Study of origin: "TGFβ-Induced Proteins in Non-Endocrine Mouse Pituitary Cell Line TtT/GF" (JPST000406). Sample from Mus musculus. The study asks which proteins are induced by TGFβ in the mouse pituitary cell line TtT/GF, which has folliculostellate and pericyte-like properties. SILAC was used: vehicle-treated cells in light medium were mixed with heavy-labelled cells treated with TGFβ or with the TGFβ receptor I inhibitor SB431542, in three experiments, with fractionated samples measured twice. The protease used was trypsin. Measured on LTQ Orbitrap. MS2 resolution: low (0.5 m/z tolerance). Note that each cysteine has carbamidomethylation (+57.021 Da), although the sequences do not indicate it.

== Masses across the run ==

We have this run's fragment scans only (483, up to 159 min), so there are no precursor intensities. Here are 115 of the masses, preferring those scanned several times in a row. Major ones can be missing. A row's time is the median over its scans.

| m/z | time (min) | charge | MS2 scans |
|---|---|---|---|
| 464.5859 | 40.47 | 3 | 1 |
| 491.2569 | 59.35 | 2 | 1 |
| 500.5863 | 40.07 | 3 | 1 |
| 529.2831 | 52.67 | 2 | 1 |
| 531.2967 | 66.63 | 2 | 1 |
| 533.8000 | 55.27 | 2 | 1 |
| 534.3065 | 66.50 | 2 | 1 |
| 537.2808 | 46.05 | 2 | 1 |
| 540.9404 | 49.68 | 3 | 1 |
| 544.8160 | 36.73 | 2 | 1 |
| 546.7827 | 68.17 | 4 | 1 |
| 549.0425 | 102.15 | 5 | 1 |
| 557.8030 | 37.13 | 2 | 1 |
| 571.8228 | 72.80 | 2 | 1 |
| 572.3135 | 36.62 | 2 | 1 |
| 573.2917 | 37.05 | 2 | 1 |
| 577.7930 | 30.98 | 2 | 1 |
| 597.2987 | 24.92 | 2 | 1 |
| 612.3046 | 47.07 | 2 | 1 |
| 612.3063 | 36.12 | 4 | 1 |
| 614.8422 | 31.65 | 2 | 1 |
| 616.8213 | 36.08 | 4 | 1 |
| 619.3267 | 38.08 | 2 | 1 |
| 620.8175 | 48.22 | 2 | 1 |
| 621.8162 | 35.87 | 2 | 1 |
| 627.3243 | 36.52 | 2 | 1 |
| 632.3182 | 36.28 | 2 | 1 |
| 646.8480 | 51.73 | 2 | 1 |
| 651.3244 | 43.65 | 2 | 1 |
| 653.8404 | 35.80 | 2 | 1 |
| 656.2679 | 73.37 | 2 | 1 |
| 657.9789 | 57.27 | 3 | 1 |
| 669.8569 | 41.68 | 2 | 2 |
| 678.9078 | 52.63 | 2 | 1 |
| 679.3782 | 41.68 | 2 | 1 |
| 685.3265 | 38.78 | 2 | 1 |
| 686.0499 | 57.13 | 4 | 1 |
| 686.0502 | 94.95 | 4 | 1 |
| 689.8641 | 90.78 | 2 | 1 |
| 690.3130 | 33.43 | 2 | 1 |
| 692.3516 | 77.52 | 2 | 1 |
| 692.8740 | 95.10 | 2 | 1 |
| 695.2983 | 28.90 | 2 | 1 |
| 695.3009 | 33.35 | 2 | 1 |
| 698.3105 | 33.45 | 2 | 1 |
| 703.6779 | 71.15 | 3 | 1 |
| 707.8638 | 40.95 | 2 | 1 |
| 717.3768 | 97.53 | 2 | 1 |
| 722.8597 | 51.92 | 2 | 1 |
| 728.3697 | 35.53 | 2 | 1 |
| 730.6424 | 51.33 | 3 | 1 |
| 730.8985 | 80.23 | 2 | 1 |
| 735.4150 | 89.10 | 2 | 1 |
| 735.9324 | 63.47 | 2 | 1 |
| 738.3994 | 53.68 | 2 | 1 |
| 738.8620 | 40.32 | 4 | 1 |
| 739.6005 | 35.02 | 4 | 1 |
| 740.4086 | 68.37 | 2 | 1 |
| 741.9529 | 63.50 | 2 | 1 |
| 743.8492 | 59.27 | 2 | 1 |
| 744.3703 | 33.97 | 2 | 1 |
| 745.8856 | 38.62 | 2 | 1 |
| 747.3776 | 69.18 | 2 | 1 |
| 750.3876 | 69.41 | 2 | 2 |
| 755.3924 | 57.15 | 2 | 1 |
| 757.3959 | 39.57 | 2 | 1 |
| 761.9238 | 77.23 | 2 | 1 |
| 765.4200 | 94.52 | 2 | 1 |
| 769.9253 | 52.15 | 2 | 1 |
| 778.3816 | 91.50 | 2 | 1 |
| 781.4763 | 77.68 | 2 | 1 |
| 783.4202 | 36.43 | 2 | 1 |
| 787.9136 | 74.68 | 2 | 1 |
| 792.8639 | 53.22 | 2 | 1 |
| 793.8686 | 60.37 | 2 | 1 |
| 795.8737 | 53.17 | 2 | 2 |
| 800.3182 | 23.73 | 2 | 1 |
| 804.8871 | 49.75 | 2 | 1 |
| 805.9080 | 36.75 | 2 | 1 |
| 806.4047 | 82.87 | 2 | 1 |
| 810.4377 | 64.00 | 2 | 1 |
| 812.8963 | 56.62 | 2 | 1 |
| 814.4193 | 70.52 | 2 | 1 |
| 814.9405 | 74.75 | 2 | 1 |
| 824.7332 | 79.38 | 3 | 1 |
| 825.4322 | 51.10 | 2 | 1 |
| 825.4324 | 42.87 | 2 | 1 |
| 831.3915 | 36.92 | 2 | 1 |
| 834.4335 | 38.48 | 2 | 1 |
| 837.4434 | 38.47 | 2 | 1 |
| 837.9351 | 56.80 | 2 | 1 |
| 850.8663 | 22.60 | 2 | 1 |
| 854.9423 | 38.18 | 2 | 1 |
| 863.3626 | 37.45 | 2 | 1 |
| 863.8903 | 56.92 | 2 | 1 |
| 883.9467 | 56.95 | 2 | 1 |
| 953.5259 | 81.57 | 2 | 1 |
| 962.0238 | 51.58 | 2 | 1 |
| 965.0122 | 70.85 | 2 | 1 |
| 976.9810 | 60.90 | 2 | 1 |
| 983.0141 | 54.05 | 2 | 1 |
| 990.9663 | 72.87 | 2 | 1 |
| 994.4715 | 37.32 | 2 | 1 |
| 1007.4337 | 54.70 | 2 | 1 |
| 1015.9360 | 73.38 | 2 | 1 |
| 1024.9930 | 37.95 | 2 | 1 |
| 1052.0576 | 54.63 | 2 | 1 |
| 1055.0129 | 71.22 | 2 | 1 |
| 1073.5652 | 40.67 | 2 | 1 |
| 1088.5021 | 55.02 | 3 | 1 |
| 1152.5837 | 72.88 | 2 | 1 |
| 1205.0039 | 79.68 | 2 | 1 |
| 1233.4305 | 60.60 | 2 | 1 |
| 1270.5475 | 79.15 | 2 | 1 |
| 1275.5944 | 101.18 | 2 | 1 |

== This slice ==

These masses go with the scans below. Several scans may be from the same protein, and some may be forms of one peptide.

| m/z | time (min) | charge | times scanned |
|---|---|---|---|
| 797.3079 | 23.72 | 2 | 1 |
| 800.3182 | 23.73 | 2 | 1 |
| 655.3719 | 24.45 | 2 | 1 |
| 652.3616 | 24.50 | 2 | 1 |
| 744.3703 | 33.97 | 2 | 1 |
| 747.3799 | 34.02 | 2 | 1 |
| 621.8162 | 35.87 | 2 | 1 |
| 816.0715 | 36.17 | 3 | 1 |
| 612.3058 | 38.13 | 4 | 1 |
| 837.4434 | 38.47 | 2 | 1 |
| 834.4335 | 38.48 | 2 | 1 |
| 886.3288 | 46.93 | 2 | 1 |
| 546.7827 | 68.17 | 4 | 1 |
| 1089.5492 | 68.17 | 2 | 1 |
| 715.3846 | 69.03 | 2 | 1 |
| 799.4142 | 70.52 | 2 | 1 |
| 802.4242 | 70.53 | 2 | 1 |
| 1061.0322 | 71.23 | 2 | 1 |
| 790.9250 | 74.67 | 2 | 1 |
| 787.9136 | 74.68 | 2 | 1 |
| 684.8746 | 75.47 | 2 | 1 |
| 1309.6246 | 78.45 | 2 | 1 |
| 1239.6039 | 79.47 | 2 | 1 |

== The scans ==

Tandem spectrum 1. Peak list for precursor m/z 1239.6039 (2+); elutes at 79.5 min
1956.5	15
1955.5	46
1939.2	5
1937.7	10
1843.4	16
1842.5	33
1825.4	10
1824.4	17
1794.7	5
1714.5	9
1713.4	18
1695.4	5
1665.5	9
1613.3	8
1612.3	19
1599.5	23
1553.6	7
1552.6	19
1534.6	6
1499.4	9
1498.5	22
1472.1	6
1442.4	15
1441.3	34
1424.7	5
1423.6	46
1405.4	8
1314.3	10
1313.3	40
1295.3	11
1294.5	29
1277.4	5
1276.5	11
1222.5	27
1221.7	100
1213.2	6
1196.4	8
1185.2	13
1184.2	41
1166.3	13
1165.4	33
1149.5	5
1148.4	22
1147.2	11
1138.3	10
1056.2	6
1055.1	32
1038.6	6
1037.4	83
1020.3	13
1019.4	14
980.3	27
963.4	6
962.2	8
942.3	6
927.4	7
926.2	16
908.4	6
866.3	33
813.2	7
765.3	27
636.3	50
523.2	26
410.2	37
Peptide: IAQLEEELEEEQGNTELINDR[Label:13C(6)], confident
From: Myosin-9 (Myh9, Q8VDD5)
What each peak is: 1037.4 (y9); 636.3 (y5); 1955.5 (b17); 1423.6 (y12); 1184.2 (b10); 1313.3 (b11); 410.2 (y3); 1441.3 (b12); 1842.5 (b16); 1165.4 (y10); 866.3 (y7); 1055.1 (b9); 1294.5 (y11); 765.3 (y6); 980.3 (y8); 523.2 (y4); 1148.4 (y10-NH3); 1498.5 (b13); 1552.6 (y13); 1612.3 (b14); 1713.4 (b15); 926.2 (b8); 1843.4 (b16 iso1); 1956.5 (b17 iso1); 1442.4 (b12 iso1); 1019.4 (y9-H2O); 1185.2 (b10 iso1); 1276.5 (y11-H2O); 1147.2 (y19 2+ or y10-H2O); 1314.3 (b11 iso1); 1937.7 (b17-H2O); 1665.5 (y14); 1499.4 (b13 iso1); 1714.5 (b15 iso1); 962.2 (y16 2+ or y8-H2O); 1405.4 (y12-H2O); 1613.3 (b14 iso1); 1553.6 (y13 iso1); 813.2 (b7); 908.4 (b8-H2O); 1056.2 (b9 iso1); 1534.6 (y13-H2O); 1149.5 (y10-NH3 iso1); 1695.4 (b15-H2O); 1424.7 (y12 iso1); 1794.7 (y15)

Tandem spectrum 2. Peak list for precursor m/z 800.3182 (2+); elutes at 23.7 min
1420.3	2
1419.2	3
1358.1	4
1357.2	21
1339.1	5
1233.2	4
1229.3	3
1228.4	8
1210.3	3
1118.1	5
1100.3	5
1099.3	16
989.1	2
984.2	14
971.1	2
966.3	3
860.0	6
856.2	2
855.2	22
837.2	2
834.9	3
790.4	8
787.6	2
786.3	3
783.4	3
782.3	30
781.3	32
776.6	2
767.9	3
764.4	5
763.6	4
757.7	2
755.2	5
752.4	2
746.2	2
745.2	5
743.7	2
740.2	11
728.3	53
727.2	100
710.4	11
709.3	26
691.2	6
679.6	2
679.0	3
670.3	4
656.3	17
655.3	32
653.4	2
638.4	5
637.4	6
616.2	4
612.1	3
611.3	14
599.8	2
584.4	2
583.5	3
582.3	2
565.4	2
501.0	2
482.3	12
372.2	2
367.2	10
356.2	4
Peptide: LEEEDEDEEDGER[Label:13C(6)], confident
From: Calpain-2 catalytic subunit (Capn2, O08529)
What each peak is: 727.2 (b6-H2O); 728.3 (b6-H2O iso1); 855.2 (y7); 1357.2 (y11); 1099.3 (y9); 984.2 (y8); 611.3 (y5); 482.3 (y4); 740.2 (y6); 367.2 (y3); 1228.4 (y10); 860.0 (b7); 745.2 (b6); 1118.1 (b9); 1358.1 (y11 iso1); 1233.2 (b10); 616.2 (b5); 966.3 (y8-H2O); 1210.3 (y10-H2O); 1229.3 (y10 iso1); 837.2 (y7-H2O); 501.0 (b4); 989.1 (b8); 743.7 (y12 2+); 971.1 (b8-H2O); 856.2 (y7 iso1); 372.2 (b3); 746.2 (b6 iso1)

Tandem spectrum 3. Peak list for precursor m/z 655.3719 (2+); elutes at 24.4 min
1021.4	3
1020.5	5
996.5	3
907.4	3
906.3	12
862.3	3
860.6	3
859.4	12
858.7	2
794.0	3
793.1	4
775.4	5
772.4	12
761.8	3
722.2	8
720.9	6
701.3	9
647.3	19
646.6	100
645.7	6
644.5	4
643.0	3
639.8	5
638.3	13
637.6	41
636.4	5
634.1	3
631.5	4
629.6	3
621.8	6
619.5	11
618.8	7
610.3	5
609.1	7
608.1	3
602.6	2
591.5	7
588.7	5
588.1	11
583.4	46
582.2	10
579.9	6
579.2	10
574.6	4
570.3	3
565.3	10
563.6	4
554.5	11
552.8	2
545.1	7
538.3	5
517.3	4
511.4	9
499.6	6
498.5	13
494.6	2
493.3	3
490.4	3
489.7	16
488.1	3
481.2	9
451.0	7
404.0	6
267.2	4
Peptide: ALEHSALAINHK[Label:13C(6)], confident
From: CTP synthase 1 (Ctps1, P70698) (or a close relative)
What each peak is: 646.6 (prec-H2O 2+); 489.7 (y9-H2O 2+); 498.5 (y9 2+); 859.4 (y8); 906.3 (b9); 772.4 (y7); 588.1 (y5); 579.2 (b11 2+); 701.3 (y6); 722.2 (b7); 609.1 (b6); 451.0 (b4); 404.0 (y3); 1020.5 (b10); 907.4 (b9 iso1); 1021.4 (b10 iso1); 996.5 (y9)

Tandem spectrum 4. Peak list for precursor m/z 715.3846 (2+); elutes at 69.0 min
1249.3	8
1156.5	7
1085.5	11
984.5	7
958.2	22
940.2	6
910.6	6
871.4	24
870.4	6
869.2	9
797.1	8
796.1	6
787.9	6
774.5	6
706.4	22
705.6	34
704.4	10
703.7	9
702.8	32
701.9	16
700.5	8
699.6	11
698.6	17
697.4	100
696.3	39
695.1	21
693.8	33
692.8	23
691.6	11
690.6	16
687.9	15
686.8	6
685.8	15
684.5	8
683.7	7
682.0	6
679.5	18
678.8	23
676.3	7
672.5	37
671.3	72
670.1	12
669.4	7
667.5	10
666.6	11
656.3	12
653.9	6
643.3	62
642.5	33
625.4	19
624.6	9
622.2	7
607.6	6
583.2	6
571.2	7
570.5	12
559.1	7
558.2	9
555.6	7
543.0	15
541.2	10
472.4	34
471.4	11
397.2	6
Peptide: CLATLSQIAYQR[Label:13C(6)], confident
From: Caldesmon 1 (Cald1, D3Z6I7)
What each peak is: 472.4 (y3); 871.4 (y7); 958.2 (b9); 706.4 (prec-H2O 2+); 543.0 (y4); 656.3 (y5); 1085.5 (y9); 541.2 (b5-H2O); 869.2 (b8-H2O); 1249.3 (b11); 984.5 (y8); 1156.5 (y10); 774.5 (b7)

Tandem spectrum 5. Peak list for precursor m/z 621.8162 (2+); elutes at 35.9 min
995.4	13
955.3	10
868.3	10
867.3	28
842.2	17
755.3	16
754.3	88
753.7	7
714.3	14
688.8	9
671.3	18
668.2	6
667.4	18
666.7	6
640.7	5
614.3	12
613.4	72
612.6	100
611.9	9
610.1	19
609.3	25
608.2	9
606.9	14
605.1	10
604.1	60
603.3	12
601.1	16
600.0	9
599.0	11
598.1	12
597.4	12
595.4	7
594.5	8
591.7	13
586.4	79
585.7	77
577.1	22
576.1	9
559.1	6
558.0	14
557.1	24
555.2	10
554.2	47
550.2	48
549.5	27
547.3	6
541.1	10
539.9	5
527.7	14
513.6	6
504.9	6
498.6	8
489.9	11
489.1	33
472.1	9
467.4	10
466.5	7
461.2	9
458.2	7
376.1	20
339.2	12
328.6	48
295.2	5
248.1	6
Peptide: CSQISLSQSAR[Label:13C(6)], confident
From: Exopolyphosphatase PRUNE1 (Prune1, Q8BIW1)
What each peak is: 612.6 (prec-H2O 2+); 754.3 (y7); 554.2 (y5); 489.1 (b4); 867.3 (y8); 376.1 (b3); 671.3 (b6-H2O); 667.4 (y6); 755.3 (y7 iso1); 995.4 (y9); 339.2 (y3); 489.9 (b4 iso1); 555.2 (y5 iso1); 868.3 (y8 iso1); 461.2 (a4); 576.1 (b5); 472.1 (b4-NH3); 668.2 (y6 iso1); 248.1 (b2)

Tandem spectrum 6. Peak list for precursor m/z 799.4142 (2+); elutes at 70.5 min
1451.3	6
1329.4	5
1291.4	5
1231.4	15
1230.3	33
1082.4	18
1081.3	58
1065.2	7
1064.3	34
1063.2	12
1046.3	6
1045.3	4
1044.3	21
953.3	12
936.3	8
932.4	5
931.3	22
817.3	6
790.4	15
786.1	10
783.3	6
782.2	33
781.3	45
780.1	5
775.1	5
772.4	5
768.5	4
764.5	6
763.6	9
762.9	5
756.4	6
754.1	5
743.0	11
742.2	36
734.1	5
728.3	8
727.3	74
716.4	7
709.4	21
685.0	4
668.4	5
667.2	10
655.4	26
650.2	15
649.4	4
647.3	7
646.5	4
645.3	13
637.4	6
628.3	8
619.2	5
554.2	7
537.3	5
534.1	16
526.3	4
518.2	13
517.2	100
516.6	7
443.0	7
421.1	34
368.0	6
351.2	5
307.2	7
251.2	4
Peptide: NPGVWLNTAQPLCK, confident
From: Methyl-CpG-binding domain protein 3 (Mbd3, Q9Z2D8)
What each peak is: 517.2 (y4); 1081.3 (b10); 781.3 (b7); 742.2 (y13 2+); 1064.3 (b10-NH3); 1230.3 (y10); 931.3 (y8); 1044.3 (y9); 1082.4 (b10 iso1); 1231.4 (y10 iso1); 790.4 (prec-H2O 2+); 650.2 (b6-NH3); 518.2 (y4 iso1); 645.3 (y5); 953.3 (b9); 1063.2 (b10-H2O); 667.2 (b6); 936.3 (b9-NH3); 307.2 (y2); 1065.2 (b10-NH3 iso1); 554.2 (b5); 716.4 (y6); 368.0 (b4); 817.3 (y7); 1329.4 (y11); 537.3 (b5-NH3); 1291.4 (b12); 668.4 (b6 iso1); 932.4 (y8 iso1); 351.2 (b4-NH3); 526.3 (a5); 1045.3 (y9 iso1)

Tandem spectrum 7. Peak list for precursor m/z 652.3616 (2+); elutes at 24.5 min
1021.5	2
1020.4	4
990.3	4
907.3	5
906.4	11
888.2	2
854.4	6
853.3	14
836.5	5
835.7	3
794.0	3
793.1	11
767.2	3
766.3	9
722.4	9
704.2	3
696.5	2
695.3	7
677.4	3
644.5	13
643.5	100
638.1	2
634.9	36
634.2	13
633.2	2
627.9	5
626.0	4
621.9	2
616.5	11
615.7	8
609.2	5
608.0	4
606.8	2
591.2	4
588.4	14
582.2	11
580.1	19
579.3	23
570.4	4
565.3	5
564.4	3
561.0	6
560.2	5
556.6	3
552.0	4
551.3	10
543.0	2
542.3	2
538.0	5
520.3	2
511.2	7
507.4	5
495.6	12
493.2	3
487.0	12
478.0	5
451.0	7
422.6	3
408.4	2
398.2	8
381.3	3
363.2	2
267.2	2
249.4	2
Against scan 3, this peptide measures about 6.02 Da lighter. Shared peaks include that scan's b4, b6, b7, b9, b10 and b11 2+. Moved by the same mass: scan 3's y3 to 398.2, y5 to 582.2, y6 to 695.3, y7 to 766.3, y8 to 853.3.
Peptide: ALEHSALAINHK, confident
From: CTP synthase 1 (Ctps1, P70698) (or a close relative)
What each peak is: 643.5 (prec-H2O 2+); 579.3 (b11 2+); 853.3 (y8); 495.6 (y9 2+); 793.1 (b8); 906.4 (b9); 582.2 (y5); 551.3 (y10-H2O 2+); 722.4 (b7); 766.3 (y7); 398.2 (y3); 511.2 (y4); 451.0 (b4); 695.3 (y6); 854.4 (y8 iso1); 609.2 (b6); 907.3 (b9 iso1); 1020.4 (b10); 591.2 (b6-H2O); 704.2 (b7-H2O); 794.0 (b8 iso1); 767.2 (y7 iso1); 493.2 (y4-H2O); 696.5 (y6 iso1); 1021.5 (b10 iso1); 520.3 (b5-H2O)

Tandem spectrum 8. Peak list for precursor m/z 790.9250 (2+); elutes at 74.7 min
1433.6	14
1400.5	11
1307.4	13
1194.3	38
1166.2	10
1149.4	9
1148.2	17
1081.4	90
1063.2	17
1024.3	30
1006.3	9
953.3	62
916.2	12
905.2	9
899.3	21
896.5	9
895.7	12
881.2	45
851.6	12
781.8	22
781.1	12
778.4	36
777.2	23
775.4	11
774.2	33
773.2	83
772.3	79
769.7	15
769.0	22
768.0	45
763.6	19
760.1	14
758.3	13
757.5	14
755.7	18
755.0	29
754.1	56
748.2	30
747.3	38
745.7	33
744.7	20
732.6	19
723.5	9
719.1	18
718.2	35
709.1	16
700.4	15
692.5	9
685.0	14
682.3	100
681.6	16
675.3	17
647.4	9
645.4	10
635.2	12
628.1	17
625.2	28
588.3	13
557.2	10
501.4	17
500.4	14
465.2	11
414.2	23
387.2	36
Peptide: CLLLGAGTLGCNVAR[Label:13C(6)], confident
From: Ubiquitin-like modifier-activating enzyme ATG7 (Atg7, Q9D906)
What each peak is: 682.3 (y6); 1081.4 (y11); 953.3 (y9); 881.2 (b9-H2O); 1194.3 (y12); 387.2 (b3); 1024.3 (y10); 625.2 (y5); 781.8 (prec-H2O 2+); 899.3 (b9); 628.1 (b6); 500.4 (b4); 1307.4 (y13); 1400.5 (b14); 465.2 (y4); 557.2 (b5); 1006.3 (y10-H2O)

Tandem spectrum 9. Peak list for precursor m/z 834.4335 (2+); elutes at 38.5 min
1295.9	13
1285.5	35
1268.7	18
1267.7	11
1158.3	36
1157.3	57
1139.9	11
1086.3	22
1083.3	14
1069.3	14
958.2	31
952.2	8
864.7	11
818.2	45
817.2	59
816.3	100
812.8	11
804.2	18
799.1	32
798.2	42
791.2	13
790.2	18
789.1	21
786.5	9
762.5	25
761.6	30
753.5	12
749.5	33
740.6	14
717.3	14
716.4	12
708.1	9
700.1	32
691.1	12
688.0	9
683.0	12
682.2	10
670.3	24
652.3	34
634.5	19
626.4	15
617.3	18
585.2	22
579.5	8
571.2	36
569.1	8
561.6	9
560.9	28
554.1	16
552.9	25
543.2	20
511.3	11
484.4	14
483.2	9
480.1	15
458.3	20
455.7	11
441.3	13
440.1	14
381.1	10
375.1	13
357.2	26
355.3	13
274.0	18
Peptide: AVVLQAQNQMTEAHK, confident
From: Anaphase-promoting complex subunit 5 (Anapc5, Q8BTZ4)
What each peak is: 1157.3 (y10); 1158.3 (y10 iso1); 1285.5 (y11); 749.5 (y13 2+); 700.1 (y12 2+); 958.2 (y8); 585.2 (y5); 1086.3 (y9); 1083.3 (b10); 1069.3 (y9-NH3); 511.3 (b5); 483.2 (a5); 952.2 (b9); 579.5 (y10 2+)

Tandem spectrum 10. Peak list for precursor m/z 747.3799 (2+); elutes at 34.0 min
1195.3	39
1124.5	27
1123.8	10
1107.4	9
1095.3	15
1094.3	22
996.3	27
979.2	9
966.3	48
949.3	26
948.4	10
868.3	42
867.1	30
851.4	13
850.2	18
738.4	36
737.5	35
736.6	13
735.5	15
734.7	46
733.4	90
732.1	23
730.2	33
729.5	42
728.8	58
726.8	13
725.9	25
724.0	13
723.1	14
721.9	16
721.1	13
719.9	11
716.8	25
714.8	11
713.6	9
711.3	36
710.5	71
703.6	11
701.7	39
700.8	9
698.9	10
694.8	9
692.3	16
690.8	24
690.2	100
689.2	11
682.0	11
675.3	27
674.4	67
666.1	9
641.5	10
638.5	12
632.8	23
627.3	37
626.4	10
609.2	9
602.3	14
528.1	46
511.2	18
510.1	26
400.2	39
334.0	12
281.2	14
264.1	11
Peptide: NPSAQQQLVQSCK[Label:13C(6)], confident
From: Talin-2 (Tln2, Q71LX4)
What each peak is: 690.2 (y12 2+); 966.3 (b9); 528.1 (y4); 868.3 (y7); 1195.3 (y10); 400.2 (y3); 627.3 (y5); 738.4 (prec-H2O 2+); 867.1 (b8); 1124.5 (y9); 996.3 (y8); 949.3 (b9-NH3); 510.1 (y4-H2O); 1094.3 (b10); 850.2 (b8-NH3 or y7-H2O); 1095.3 (b10 iso1); 948.4 (b9-H2O); 626.4 (b6); 1107.4 (y9-NH3); 609.2 (y5-H2O or b6-NH3)

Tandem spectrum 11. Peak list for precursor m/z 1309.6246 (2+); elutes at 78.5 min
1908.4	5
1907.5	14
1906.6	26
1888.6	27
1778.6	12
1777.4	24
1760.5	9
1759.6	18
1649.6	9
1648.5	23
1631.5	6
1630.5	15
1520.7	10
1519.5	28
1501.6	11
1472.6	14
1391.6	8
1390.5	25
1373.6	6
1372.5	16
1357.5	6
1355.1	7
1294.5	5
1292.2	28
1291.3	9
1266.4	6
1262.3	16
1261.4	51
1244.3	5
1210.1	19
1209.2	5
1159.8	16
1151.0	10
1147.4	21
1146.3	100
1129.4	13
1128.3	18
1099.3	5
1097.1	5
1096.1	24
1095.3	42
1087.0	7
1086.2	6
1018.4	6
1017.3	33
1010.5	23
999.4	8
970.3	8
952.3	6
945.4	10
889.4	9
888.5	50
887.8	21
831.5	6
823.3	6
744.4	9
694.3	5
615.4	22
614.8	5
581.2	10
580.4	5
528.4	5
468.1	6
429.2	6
Peptide: SIVEGIIEEEEEDEEGSESVNK[Label:13C(6)]R[Label:13C(6)], confident
From: Protein phosphatase methylesterase 1 (Ppme1, Q8BVQ5)
What each peak is: 1146.3 (y10); 1261.4 (y11); 888.5 (y8); 1095.3 (y19 2+); 1017.3 (y9); 1519.5 (y13); 1888.6 (y16-H2O); 1906.6 (y16); 1390.5 (y12); 1777.4 (y15); 1010.5 (y17 2+); 1648.5 (y14); 615.4 (y5); 1147.4 (y10 iso1); 1128.3 (y10-H2O); 1759.6 (y15-H2O or a16); 1262.3 (y11 iso1); 1372.5 (y12-H2O); 1159.8 (y20 2+); 1630.5 (y14-H2O); 1472.6 (b13); 1907.5 (y16 iso1); 1778.6 (y15 iso1); 1501.6 (y13-H2O); 1151.0 (y20-H2O 2+); 1520.7 (y13 iso1); 581.2 (b6-H2O); 744.4 (y6); 1649.6 (y14 iso1); 1391.6 (y12 iso1); 999.4 (y9-H2O); 970.3 (b9); 952.3 (b9-H2O); 823.3 (b8-H2O); 1357.5 (b12); 831.5 (y7); 1018.4 (y9 iso1); 468.1 (b5-H2O); 1099.3 (b10); 528.4 (y4); 1244.3 (y11-NH3); 694.3 (b7-H2O)

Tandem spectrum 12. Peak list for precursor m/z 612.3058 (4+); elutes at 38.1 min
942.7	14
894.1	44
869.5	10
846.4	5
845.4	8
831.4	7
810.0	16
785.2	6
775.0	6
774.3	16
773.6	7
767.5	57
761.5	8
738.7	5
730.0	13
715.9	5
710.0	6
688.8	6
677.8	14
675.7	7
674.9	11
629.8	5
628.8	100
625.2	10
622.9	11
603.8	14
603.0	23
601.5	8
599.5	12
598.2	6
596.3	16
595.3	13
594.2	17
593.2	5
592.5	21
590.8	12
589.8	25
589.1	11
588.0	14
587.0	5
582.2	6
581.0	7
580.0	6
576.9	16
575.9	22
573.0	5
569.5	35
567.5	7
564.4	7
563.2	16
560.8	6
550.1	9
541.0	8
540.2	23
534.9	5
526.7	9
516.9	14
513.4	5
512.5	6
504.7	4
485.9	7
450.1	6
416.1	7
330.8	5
Peptide: GDKDFPPAAAQVAHQKPHASMDK, confident
From: Death-associated protein 1 (Dap, Q91XC8)
What each peak is: 628.8 (y18 3+); 767.5 (b15 2+); 894.1 (y17 2+); 589.8 (y10 2+); 810.0 (y15 2+); 774.3 (y14 2+); 563.2 (b5); 942.7 (y18 2+); 677.8 (y19 3+); 516.9 (y14 3+); 599.5 (b12 2+); 674.9 (y12 2+); 625.2 (y11 2+); 550.1 (b11 2+); 845.4 (y16 2+); 416.1 (b4); 831.4 (b16 2+)

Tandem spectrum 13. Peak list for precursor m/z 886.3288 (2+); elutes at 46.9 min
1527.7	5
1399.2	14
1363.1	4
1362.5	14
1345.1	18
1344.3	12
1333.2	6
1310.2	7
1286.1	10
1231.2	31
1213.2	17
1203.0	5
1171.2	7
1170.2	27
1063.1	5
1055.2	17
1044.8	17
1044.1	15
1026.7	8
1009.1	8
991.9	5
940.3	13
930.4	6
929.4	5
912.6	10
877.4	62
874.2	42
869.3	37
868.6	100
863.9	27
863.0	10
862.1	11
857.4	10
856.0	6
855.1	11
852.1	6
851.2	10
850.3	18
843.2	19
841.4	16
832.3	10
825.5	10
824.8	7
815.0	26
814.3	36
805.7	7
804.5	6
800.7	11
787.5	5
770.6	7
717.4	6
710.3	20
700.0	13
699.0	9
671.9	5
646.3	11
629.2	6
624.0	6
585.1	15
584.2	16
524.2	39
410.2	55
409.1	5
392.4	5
Peptide: QDENDDDDDWNPCK[Label:13C(6)], confident
From: Importin subunit beta-1 (Kpnb1, P70168)
What each peak is: 877.4 (prec-H2O 2+); 410.2 (y3); 524.2 (y4); 814.3 (b7-H2O); 1170.2 (y9); 710.3 (y5); 1055.2 (y8); 584.2 (b5-H2O); 1399.2 (y11); 1362.5 (b11); 940.3 (y7); 700.0 (b6-NH3 or y11 2+); 1344.3 (b11-H2O); 832.3 (b7); 825.5 (y6); 699.0 (b6-H2O); 1171.2 (y9 iso1); 717.4 (b6); 929.4 (b8-H2O)

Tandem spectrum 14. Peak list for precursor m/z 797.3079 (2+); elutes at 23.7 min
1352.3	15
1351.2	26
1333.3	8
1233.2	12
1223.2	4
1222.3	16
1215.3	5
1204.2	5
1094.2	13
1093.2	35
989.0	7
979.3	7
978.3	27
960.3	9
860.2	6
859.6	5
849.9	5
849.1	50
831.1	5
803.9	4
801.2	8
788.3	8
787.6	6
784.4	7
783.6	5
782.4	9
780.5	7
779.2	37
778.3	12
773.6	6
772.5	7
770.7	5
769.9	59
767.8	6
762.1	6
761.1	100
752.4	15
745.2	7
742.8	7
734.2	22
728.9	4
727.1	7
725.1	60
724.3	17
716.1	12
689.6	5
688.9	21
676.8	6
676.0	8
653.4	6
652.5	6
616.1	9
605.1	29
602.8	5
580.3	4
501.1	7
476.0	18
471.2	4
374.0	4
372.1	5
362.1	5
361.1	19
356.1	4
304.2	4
Compared with scan 2, the neutral mass is about 6.02 Da lighter. Shared peaks include scan 2's b3, b4, b5, b6, b7 and b10. Shifted by that mass: that scan's y3 to 361.1, y4 to 476.0, y5 to 605.1, y6 to 734.2, y7 to 849.1.
Peptide: LEEEDEDEEDGER, confident
From: Calpain-2 catalytic subunit (Capn2, O08529)
What each peak is: 849.1 (y7); 1093.2 (y9); 605.1 (y5); 978.3 (y8); 1351.2 (y11); 734.2 (y6); 361.1 (y3); 476.0 (y4); 1222.3 (y10); 1352.3 (y11 iso1); 1094.2 (y9 iso1); 1233.2 (b10); 716.1 (y6-H2O); 960.3 (y8-H2O); 616.1 (b5); 676.0 (y11 2+); 788.3 (prec-H2O 2+); 1333.3 (y11-H2O); 979.3 (y8 iso1); 727.1 (b6-H2O); 745.2 (b6); 501.1 (b4); 860.2 (b7); 1204.2 (y10-H2O); 372.1 (b3); 831.1 (y7-H2O); 1215.3 (b10-H2O); 362.1 (y3 iso1); 1223.2 (y10 iso1); 304.2 (y2)

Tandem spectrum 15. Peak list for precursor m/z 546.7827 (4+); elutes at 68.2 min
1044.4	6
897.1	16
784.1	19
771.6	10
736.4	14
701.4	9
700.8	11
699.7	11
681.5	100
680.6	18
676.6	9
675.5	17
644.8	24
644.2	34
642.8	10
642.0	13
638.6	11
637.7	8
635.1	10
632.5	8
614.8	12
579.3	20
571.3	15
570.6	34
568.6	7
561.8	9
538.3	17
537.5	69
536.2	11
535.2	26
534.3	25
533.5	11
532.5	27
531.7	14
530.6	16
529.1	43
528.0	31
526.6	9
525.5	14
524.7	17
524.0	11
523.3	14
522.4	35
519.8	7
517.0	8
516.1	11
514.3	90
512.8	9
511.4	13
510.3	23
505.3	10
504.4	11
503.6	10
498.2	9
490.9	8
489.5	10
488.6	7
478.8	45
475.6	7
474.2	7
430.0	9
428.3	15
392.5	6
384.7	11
Peptide: AAGAGNEAAALFLATSGAHANHR[Label:13C(6)], confident
From: Rabankyrin-5 (Ankfy1, Q810B6)
What each peak is: 681.5 (y21 3+); 478.8 (y9 2+); 522.4 (b12 2+); 644.2 (y12 2+); 570.6 (y11 2+); 579.3 (b13 2+); 784.1 (b10); 428.3 (y8 2+); 736.4 (y14 2+); 642.0 (b8); 614.8 (b14 2+); 700.8 (y13 2+); 1044.4 (b12); 392.5 (b10 2+)

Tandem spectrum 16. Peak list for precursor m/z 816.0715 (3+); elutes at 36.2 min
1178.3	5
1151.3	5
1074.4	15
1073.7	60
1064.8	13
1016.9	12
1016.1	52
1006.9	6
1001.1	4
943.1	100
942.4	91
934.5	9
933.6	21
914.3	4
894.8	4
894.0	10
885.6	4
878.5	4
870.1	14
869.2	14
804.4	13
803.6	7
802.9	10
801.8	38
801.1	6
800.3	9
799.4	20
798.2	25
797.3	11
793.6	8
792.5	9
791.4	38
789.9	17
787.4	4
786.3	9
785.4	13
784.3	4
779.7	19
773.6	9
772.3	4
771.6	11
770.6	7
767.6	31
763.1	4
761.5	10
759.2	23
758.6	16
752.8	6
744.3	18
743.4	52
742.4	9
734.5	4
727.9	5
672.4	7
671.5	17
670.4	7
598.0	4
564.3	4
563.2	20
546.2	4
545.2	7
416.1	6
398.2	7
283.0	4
Same neutral mass as scan 12, at another charge, but 2 min earlier. Shared peaks include that scan's b4, b5, y17 2+ and y18 2+.
Peptide: GDKDFPPAAAQVAHQKPHASMDK, probable
From: Death-associated protein 1 (Dap, Q91XC8)
What each peak is: 942.4 (y18 2+); 1073.7 (y20 2+); 1016.1 (y19 2+); 767.6 (b15 2+ or b22 3+); 933.6 (y18-H2O 2+); 563.2 (b5); 758.6 (b15-H2O 2+); 785.4 (y7); 797.3 (y22 3+); 894.0 (y17 2+); 670.4 (y6-H2O); 398.2 (b4-H2O); 545.2 (b5-H2O); 416.1 (b4); 564.3 (b5 iso1)

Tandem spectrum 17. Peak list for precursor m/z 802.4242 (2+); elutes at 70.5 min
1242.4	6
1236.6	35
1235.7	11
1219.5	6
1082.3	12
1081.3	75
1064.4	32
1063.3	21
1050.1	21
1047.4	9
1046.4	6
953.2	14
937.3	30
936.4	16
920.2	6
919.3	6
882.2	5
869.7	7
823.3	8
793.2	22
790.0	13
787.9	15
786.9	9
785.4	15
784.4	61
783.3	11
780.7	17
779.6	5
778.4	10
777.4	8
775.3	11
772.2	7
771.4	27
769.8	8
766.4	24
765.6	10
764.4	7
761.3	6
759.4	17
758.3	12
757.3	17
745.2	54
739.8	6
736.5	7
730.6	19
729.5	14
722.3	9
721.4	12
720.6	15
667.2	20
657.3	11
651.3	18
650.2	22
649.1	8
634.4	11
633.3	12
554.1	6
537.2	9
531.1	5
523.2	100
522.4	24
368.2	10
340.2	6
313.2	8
Compared with scan 6, the neutral mass is about 6.02 Da heavier. The peaks in common include scan 6's b4, b5, b6, b9 and b10. Shifted by that mass, divided by the ion's charge: that scan's y4 to 523.2, y7 to 823.3, y8 to 937.3, y10 to 1236.6, y13 2+ to 745.2.
Peptide: NPGVWLNTAQPLCK[Label:13C(6)], confident
From: Methyl-CpG-binding domain protein 3 (Mbd3, Q9Z2D8)
What each peak is: 523.2 (y4); 1081.3 (b10); 745.2 (y13 2+); 1236.6 (y10); 1064.4 (b10-NH3); 937.3 (y8); 650.2 (b6-NH3); 793.2 (prec-H2O 2+); 1063.3 (b10-H2O); 667.2 (b6); 936.4 (b9-NH3); 953.2 (b9); 1082.3 (b10 iso1); 633.3 (y5-H2O); 368.2 (b4); 537.2 (b5-NH3); 823.3 (y7); 340.2 (a4); 919.3 (y8-H2O); 1219.5 (y10-NH3); 554.1 (b5); 882.2 (b8)

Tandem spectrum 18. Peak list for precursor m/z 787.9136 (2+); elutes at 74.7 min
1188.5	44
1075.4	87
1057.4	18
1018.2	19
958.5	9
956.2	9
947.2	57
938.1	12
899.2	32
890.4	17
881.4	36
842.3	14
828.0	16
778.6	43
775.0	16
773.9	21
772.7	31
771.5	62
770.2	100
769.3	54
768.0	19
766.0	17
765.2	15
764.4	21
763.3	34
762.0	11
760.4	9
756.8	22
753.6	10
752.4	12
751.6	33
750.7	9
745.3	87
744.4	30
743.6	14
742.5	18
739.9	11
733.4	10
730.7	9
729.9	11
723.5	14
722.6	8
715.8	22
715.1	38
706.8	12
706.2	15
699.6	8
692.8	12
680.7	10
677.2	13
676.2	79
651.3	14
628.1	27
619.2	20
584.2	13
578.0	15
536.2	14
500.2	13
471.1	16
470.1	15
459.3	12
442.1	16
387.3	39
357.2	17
Relative to scan 8, the neutral mass is about 6.02 Da lighter. Shared peaks include scan 8's b4, b6 and b9. Shifted by that mass: that scan's y4 to 459.3, y5 to 619.2, y6 to 676.2, y9 to 947.2, y10 to 1018.2.
Peptide: CLLLGAGTLGCNVAR, confident
From: Ubiquitin-like modifier-activating enzyme ATG7 (Atg7, Q9D906)
What each peak is: 1075.4 (y11); 676.2 (y6); 947.2 (y9); 1188.5 (y12); 778.6 (prec-H2O 2+); 881.4 (b9-H2O); 899.2 (b9); 628.1 (b6); 619.2 (y5); 1018.2 (y10); 1057.4 (y11-H2O); 890.4 (y8); 442.1 (y4-NH3); 651.3 (y13 2+); 500.2 (b4); 677.2 (y6 iso1); 459.3 (y4); 956.2 (b10)

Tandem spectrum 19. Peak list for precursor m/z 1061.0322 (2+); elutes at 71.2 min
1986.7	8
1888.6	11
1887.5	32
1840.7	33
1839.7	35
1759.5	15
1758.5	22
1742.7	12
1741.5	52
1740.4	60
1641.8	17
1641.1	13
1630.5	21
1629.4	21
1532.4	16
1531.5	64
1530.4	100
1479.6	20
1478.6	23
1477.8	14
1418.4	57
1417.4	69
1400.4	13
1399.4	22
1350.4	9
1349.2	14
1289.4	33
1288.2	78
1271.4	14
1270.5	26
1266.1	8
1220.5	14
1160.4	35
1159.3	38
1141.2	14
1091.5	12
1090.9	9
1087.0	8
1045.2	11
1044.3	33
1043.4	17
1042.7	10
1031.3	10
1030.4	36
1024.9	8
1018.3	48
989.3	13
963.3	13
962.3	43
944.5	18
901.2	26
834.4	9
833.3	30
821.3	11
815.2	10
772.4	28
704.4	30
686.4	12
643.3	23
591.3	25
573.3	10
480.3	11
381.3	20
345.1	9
Peptide: K[Label:13C(6)]VEEVLEEEEEEYVVEK[Label:13C(6)], confident
From: Chromobox protein homolog 1 (Cbx1, P83917)
What each peak is: 1530.4 (y12); 1288.2 (y10); 1417.4 (y11); 1531.5 (y12 iso1); 1418.4 (y11 iso1); 962.3 (b8); 1159.3 (y9); 1030.4 (y8); 1160.4 (y9 iso1); 1839.7 (b15); 1840.7 (b15 iso1); 1887.5 (y15); 833.3 (b7); 704.4 (b6); 772.4 (y6); 1270.5 (y10-H2O); 901.2 (y7); 591.3 (b5); 1478.6 (b12); 643.3 (y5); 1758.5 (y14); 1399.4 (y11-H2O); 1629.4 (y13); 1630.5 (y13 iso1); 381.3 (y3); 1479.6 (b12 iso1); 944.5 (y15 2+ or b8-H2O); 1641.8 (b13); 1759.5 (y14 iso1); 1271.4 (y10-H2O iso1); 1220.5 (b10); 1400.4 (y11-H2O iso1); 963.3 (b8 iso1); 1091.5 (b9); 686.4 (b6-H2O); 480.3 (y4); 821.3 (b13 2+); 1888.6 (y15 iso1); 815.2 (b7-H2O or y13 2+); 573.3 (b5-H2O); 1031.3 (y8 iso1); 345.1 (b3-H2O); 834.4 (b7 iso1); 1986.7 (y16)

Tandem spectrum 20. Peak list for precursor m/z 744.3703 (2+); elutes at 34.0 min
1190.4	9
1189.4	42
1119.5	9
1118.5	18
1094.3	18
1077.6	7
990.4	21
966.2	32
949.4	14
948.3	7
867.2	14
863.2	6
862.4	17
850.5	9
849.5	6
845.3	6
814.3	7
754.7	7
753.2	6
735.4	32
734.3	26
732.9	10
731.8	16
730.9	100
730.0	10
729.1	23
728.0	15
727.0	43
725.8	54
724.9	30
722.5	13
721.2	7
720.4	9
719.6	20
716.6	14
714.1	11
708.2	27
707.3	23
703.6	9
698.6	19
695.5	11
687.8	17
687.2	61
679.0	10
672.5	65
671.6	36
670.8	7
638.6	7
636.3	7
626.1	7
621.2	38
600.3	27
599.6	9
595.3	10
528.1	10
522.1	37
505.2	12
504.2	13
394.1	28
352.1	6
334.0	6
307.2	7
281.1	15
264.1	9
Relative to scan 10, this peptide measures about 6.02 Da lighter. The peaks in common include that scan's b6 and b8. Moved by the same mass: scan 10's y3 to 394.1, y4 to 522.1, y5 to 621.2, y7 to 862.4, y8 to 990.4.
Peptide: NPSAQQQLVQSCK, confident
From: Talin-2 (Tln2, Q71LX4)
What each peak is: 687.2 (y12 2+); 1189.4 (y10); 621.2 (y5); 522.1 (y4); 735.4 (prec-H2O 2+); 394.1 (y3); 734.3 (y6); 990.4 (y8); 1118.5 (y9); 862.4 (y7); 281.1 (b3-H2O); 867.2 (b8); 949.4 (b9-NH3); 504.2 (y4-H2O); 595.3 (y10 2+); 1190.4 (y10 iso1); 1119.5 (y9 iso1); 638.6 (y11 2+); 948.3 (b9-H2O); 626.1 (b6); 307.2 (y2); 352.1 (b4-H2O); 863.2 (y7 iso1); 845.3 (y7-NH3)

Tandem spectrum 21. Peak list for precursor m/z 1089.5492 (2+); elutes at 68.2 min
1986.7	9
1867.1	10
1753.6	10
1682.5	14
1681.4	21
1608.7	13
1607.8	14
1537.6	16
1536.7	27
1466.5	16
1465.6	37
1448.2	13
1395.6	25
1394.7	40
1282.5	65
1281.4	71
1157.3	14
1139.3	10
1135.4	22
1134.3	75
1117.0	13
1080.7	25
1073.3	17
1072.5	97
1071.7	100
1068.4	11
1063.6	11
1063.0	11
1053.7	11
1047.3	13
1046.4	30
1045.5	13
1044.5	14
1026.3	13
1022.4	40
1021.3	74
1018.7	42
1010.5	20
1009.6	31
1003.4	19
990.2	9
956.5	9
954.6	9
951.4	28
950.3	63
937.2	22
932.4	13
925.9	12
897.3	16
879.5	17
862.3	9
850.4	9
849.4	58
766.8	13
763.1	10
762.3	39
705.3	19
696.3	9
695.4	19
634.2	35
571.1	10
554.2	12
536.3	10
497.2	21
Peptide: AAGAGNEAAALFLATSGAHANHR, confident
From: Rabankyrin-5 (Ankfy1, Q810B6)
What each peak is: 1134.3 (y11); 1021.3 (y10); 1281.4 (y12); 1282.5 (y12 iso1); 950.3 (y9); 849.4 (y8); 1018.7 (y21 2+); 1394.7 (y13); 1022.4 (y10 iso1); 762.3 (y7); 1465.6 (y14); 634.2 (y5); 951.4 (y9 iso1); 1536.7 (y15); 1395.6 (y13 iso1); 1080.7 (prec-H2O 2+); 1135.4 (y11 iso1); 497.2 (y4); 1003.4 (y10-H2O); 705.3 (y6); 1537.6 (y15 iso1); 1466.5 (y14 iso1); 897.3 (b11); 1044.5 (b12); 1157.3 (b13); 1607.8 (y16); 1026.3 (b12-H2O); 1608.7 (y16 iso1); 554.2 (b7-NH3); 925.9 (y18 2+); 763.1 (y7 iso1); 571.1 (b7); 954.6 (y19 2+); 850.4 (y8 iso1); 990.2 (y20 2+); 1986.7 (b22-NH3)

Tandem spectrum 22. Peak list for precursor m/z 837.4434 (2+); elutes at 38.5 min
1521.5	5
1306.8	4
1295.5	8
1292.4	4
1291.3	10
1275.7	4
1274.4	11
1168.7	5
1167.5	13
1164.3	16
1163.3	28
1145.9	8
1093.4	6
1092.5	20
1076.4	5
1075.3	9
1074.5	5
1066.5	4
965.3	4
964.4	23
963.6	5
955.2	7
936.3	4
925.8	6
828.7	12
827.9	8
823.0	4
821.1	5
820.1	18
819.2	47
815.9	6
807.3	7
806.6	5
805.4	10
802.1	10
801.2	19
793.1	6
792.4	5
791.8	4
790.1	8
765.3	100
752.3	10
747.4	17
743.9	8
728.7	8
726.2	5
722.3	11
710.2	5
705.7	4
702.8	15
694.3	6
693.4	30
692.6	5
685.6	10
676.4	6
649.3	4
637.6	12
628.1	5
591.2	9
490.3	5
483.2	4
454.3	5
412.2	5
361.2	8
Relative to scan 9, this peptide measures about 6.02 Da heavier. Moved by the same mass, divided by the ion's charge: that scan's y5 to 591.2, y8 to 964.4, y9 to 1092.5, y12 2+ to 702.8.
Peptide: AVVLQAQNQMTEAHK[Label:13C(6)], confident
From: Anaphase-promoting complex subunit 5 (Anapc5, Q8BTZ4)
What each peak is: 693.4 (b7-NH3); 964.4 (y8); 1092.5 (y9); 702.8 (y12 2+); 1167.5 (b11-NH3); 828.7 (prec-H2O 2+); 722.3 (y6); 752.3 (y13 2+ or b14-H2O 2+); 591.2 (y5); 361.2 (y3); 807.3 (b8-NH3); 694.3 (b7-NH3 iso1); 1093.4 (y9 iso1); 1074.5 (y9-H2O); 490.3 (y4); 1066.5 (b10-NH3); 965.3 (y8 iso1)

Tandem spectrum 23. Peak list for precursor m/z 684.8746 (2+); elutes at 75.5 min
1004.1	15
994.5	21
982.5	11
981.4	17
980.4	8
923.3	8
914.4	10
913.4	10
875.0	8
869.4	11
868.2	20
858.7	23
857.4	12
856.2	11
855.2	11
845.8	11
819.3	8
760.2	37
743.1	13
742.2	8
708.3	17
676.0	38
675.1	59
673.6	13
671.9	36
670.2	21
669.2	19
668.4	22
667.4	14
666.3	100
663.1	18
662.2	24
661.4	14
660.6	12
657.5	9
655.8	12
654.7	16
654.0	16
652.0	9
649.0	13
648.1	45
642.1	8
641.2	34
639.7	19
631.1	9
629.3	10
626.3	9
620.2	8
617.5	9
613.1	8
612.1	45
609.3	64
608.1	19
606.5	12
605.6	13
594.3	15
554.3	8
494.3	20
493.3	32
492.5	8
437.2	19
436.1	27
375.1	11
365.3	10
Peptide: NFLASQVPFPSR[Label:13C(6)], confident
From: 3-hydroxyacyl-CoA dehydrogenase type-2 (Hsd17b10, A2AFQ2)
What each peak is: 609.3 (y5); 760.2 (b7); 994.5 (y9); 708.3 (y6); 661.4 (b6); 857.4 (b8); 375.1 (b3); 365.3 (y3); 742.2 (b7-H2O); 923.3 (y8)

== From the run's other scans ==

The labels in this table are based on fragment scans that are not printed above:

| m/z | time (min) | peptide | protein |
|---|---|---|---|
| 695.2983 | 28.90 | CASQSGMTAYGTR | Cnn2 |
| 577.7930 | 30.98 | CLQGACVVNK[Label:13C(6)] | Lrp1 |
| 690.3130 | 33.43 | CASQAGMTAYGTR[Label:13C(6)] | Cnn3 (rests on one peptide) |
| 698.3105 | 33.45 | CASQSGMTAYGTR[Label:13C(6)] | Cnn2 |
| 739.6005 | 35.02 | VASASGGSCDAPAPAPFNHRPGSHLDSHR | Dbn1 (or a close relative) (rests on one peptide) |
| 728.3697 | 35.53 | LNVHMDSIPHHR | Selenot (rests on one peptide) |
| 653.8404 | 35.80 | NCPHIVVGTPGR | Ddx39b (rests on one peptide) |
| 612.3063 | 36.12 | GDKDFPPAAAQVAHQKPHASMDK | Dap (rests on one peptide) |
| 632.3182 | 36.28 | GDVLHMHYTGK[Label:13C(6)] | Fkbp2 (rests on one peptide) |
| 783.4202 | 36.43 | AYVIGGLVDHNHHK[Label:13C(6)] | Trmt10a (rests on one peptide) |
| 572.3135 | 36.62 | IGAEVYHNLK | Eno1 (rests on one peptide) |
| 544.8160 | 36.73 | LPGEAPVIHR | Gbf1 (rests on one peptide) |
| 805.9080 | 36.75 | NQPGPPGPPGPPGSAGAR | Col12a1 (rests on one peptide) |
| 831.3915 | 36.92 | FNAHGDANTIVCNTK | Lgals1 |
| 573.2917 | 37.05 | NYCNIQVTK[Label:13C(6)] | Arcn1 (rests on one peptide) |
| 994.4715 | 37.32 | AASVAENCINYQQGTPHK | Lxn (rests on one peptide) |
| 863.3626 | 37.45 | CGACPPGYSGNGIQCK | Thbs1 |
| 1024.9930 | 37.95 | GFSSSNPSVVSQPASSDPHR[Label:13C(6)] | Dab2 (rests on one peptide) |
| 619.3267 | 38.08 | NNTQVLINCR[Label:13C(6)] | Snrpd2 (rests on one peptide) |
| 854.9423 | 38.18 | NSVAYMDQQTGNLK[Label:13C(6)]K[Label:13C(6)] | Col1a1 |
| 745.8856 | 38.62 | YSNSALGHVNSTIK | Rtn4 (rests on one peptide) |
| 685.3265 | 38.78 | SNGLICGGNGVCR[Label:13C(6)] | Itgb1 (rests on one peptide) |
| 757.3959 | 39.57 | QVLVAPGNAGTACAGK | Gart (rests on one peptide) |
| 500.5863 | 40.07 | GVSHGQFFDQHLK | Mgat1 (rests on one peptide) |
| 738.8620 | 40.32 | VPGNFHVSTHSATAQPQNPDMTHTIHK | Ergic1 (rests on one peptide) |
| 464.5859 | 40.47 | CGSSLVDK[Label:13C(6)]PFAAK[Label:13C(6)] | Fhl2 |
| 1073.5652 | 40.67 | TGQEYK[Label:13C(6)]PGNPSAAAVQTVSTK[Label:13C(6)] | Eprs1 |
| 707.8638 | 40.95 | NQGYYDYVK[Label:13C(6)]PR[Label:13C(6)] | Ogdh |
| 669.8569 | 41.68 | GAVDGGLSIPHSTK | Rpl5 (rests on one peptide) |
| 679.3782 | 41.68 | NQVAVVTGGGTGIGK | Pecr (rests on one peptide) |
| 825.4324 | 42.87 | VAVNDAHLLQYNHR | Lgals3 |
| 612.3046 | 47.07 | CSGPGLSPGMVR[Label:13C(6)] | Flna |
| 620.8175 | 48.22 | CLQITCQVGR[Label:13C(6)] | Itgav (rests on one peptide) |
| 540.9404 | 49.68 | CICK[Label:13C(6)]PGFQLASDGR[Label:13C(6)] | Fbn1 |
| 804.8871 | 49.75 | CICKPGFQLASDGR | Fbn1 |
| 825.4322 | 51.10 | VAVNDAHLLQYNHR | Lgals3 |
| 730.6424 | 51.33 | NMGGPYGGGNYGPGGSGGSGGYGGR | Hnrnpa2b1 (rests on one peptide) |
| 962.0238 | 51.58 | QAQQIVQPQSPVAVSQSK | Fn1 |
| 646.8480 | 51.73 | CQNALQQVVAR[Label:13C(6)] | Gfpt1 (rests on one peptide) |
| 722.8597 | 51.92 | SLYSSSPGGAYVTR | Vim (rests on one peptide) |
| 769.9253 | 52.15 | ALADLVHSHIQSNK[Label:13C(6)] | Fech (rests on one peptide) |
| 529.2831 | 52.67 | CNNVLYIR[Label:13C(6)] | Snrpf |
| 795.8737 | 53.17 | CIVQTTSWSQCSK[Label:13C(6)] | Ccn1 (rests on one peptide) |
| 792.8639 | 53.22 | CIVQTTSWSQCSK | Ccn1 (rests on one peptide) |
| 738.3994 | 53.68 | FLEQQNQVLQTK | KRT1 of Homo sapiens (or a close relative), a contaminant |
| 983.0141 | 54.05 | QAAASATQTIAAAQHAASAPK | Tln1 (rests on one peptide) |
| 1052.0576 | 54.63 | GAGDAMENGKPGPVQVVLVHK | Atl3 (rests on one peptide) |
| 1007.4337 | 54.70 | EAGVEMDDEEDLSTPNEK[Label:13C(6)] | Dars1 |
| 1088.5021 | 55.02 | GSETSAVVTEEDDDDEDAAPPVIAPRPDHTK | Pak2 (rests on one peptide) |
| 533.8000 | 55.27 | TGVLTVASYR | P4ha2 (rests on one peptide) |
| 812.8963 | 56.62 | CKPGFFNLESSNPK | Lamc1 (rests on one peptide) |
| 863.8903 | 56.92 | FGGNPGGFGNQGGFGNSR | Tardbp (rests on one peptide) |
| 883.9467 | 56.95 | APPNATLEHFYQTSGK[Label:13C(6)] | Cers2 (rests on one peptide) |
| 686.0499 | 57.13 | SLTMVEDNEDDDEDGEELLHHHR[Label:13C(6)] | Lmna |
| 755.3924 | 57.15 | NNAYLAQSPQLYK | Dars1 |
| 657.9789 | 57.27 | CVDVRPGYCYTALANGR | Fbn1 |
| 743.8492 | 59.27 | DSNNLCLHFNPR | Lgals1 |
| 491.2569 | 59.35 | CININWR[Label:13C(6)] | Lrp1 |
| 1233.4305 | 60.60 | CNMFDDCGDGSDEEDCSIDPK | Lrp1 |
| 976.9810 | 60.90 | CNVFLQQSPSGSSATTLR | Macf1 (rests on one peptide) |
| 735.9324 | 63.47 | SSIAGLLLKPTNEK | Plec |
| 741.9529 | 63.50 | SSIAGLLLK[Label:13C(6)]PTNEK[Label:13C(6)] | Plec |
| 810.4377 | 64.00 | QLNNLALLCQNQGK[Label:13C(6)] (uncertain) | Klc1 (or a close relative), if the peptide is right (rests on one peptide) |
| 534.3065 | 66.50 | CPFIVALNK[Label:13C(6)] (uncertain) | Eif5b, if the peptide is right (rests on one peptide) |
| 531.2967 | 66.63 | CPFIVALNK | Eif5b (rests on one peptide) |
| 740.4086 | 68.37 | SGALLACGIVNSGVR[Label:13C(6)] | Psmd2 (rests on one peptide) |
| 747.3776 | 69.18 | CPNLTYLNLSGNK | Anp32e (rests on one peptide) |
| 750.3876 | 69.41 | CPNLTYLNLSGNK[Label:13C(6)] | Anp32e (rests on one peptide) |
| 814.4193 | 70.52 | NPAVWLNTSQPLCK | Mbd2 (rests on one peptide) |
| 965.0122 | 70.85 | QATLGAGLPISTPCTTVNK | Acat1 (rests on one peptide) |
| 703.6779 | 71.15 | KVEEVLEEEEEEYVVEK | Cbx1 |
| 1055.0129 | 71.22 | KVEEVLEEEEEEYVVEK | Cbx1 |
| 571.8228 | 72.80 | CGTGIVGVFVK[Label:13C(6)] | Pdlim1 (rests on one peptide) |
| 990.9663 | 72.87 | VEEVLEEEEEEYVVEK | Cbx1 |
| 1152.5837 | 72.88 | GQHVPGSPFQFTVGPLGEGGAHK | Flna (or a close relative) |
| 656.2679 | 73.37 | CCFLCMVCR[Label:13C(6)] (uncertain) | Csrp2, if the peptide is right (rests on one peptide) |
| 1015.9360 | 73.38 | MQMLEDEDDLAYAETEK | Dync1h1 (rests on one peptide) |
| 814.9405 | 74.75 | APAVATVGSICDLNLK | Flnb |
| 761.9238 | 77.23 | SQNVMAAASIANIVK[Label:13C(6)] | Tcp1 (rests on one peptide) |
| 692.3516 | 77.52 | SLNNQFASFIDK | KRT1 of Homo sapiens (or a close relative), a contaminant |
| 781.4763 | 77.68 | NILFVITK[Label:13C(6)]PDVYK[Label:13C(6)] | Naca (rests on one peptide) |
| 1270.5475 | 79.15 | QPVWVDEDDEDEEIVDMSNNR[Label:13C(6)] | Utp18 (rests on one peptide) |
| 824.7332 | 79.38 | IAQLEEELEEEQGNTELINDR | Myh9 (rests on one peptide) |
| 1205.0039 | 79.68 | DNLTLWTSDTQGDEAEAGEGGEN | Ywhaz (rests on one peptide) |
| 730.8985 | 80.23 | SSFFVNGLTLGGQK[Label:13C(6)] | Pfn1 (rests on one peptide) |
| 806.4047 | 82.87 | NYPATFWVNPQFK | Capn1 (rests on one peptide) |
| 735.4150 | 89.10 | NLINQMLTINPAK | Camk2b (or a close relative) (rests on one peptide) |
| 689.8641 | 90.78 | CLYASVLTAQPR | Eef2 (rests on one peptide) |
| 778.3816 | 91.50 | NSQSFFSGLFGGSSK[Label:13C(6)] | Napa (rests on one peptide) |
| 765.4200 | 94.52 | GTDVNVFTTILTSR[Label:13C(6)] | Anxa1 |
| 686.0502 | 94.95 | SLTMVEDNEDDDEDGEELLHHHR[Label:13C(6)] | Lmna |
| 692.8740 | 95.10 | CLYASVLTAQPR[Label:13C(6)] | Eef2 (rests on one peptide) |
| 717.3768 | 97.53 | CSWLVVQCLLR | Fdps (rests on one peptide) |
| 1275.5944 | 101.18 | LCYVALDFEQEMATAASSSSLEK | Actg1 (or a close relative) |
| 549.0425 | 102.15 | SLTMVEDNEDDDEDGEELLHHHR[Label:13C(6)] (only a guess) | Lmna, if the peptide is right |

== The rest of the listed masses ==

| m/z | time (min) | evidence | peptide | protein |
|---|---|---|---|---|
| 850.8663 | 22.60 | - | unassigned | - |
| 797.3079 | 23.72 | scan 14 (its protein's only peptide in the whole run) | LEEEDEDEEDGER | Capn2 (rests on one peptide) |
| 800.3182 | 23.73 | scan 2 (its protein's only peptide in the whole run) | LEEEDEDEEDGER[Label:13C(6)] | Capn2 (rests on one peptide) |
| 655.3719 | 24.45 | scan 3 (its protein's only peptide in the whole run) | ALEHSALAINHK[Label:13C(6)] | Ctps1 (or a close relative) (rests on one peptide) |
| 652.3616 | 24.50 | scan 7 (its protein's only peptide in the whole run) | ALEHSALAINHK | Ctps1 (or a close relative) (rests on one peptide) |
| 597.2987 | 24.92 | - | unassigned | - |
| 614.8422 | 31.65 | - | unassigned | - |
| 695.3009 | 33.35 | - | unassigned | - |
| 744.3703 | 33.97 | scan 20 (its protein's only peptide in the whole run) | NPSAQQQLVQSCK | Tln2 (rests on one peptide) |
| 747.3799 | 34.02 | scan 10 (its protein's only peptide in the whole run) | NPSAQQQLVQSCK[Label:13C(6)] | Tln2 (rests on one peptide) |
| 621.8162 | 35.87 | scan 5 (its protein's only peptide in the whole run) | CSQISLSQSAR[Label:13C(6)] | Prune1 (rests on one peptide) |
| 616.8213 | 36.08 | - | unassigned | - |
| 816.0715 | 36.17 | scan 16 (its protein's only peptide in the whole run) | GDKDFPPAAAQVAHQKPHASMDK | Dap (rests on one peptide) |
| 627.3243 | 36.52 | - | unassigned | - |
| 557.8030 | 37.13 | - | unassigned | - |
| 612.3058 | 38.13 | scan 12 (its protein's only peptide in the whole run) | GDKDFPPAAAQVAHQKPHASMDK | Dap (rests on one peptide) |
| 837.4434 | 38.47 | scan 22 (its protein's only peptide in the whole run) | AVVLQAQNQMTEAHK[Label:13C(6)] | Anapc5 (rests on one peptide) |
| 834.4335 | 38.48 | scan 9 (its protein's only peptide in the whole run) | AVVLQAQNQMTEAHK | Anapc5 (rests on one peptide) |
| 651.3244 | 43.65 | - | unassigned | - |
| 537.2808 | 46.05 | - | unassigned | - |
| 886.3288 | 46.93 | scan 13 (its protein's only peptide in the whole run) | QDENDDDDDWNPCK[Label:13C(6)] | Kpnb1 (rests on one peptide) |
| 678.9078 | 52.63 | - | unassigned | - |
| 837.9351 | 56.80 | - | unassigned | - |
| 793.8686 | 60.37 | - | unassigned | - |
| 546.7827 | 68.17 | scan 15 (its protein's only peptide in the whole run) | AAGAGNEAAALFLATSGAHANHR[Label:13C(6)] | Ankfy1 (rests on one peptide) |
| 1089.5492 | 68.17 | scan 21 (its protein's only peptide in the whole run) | AAGAGNEAAALFLATSGAHANHR | Ankfy1 (rests on one peptide) |
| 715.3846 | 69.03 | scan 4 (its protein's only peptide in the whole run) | CLATLSQIAYQR[Label:13C(6)] | Cald1 (rests on one peptide) |
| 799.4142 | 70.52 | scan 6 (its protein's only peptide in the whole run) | NPGVWLNTAQPLCK | Mbd3 (rests on one peptide) |
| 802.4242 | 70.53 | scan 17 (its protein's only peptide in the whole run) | NPGVWLNTAQPLCK[Label:13C(6)] | Mbd3 (rests on one peptide) |
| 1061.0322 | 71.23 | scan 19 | K[Label:13C(6)]VEEVLEEEEEEYVVEK[Label:13C(6)] | Cbx1 |
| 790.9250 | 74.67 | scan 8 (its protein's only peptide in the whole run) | CLLLGAGTLGCNVAR[Label:13C(6)] | Atg7 (rests on one peptide) |
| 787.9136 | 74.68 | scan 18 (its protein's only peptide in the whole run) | CLLLGAGTLGCNVAR | Atg7 (rests on one peptide) |
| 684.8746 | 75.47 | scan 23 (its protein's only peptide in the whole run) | NFLASQVPFPSR[Label:13C(6)] | Hsd17b10 (rests on one peptide) |
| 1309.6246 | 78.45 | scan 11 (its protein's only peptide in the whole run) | SIVEGIIEEEEEDEEGSESVNK[Label:13C(6)]R[Label:13C(6)] | Ppme1 (rests on one peptide) |
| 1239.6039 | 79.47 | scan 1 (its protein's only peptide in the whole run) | IAQLEEELEEEQGNTELINDR[Label:13C(6)] | Myh9 (rests on one peptide) |
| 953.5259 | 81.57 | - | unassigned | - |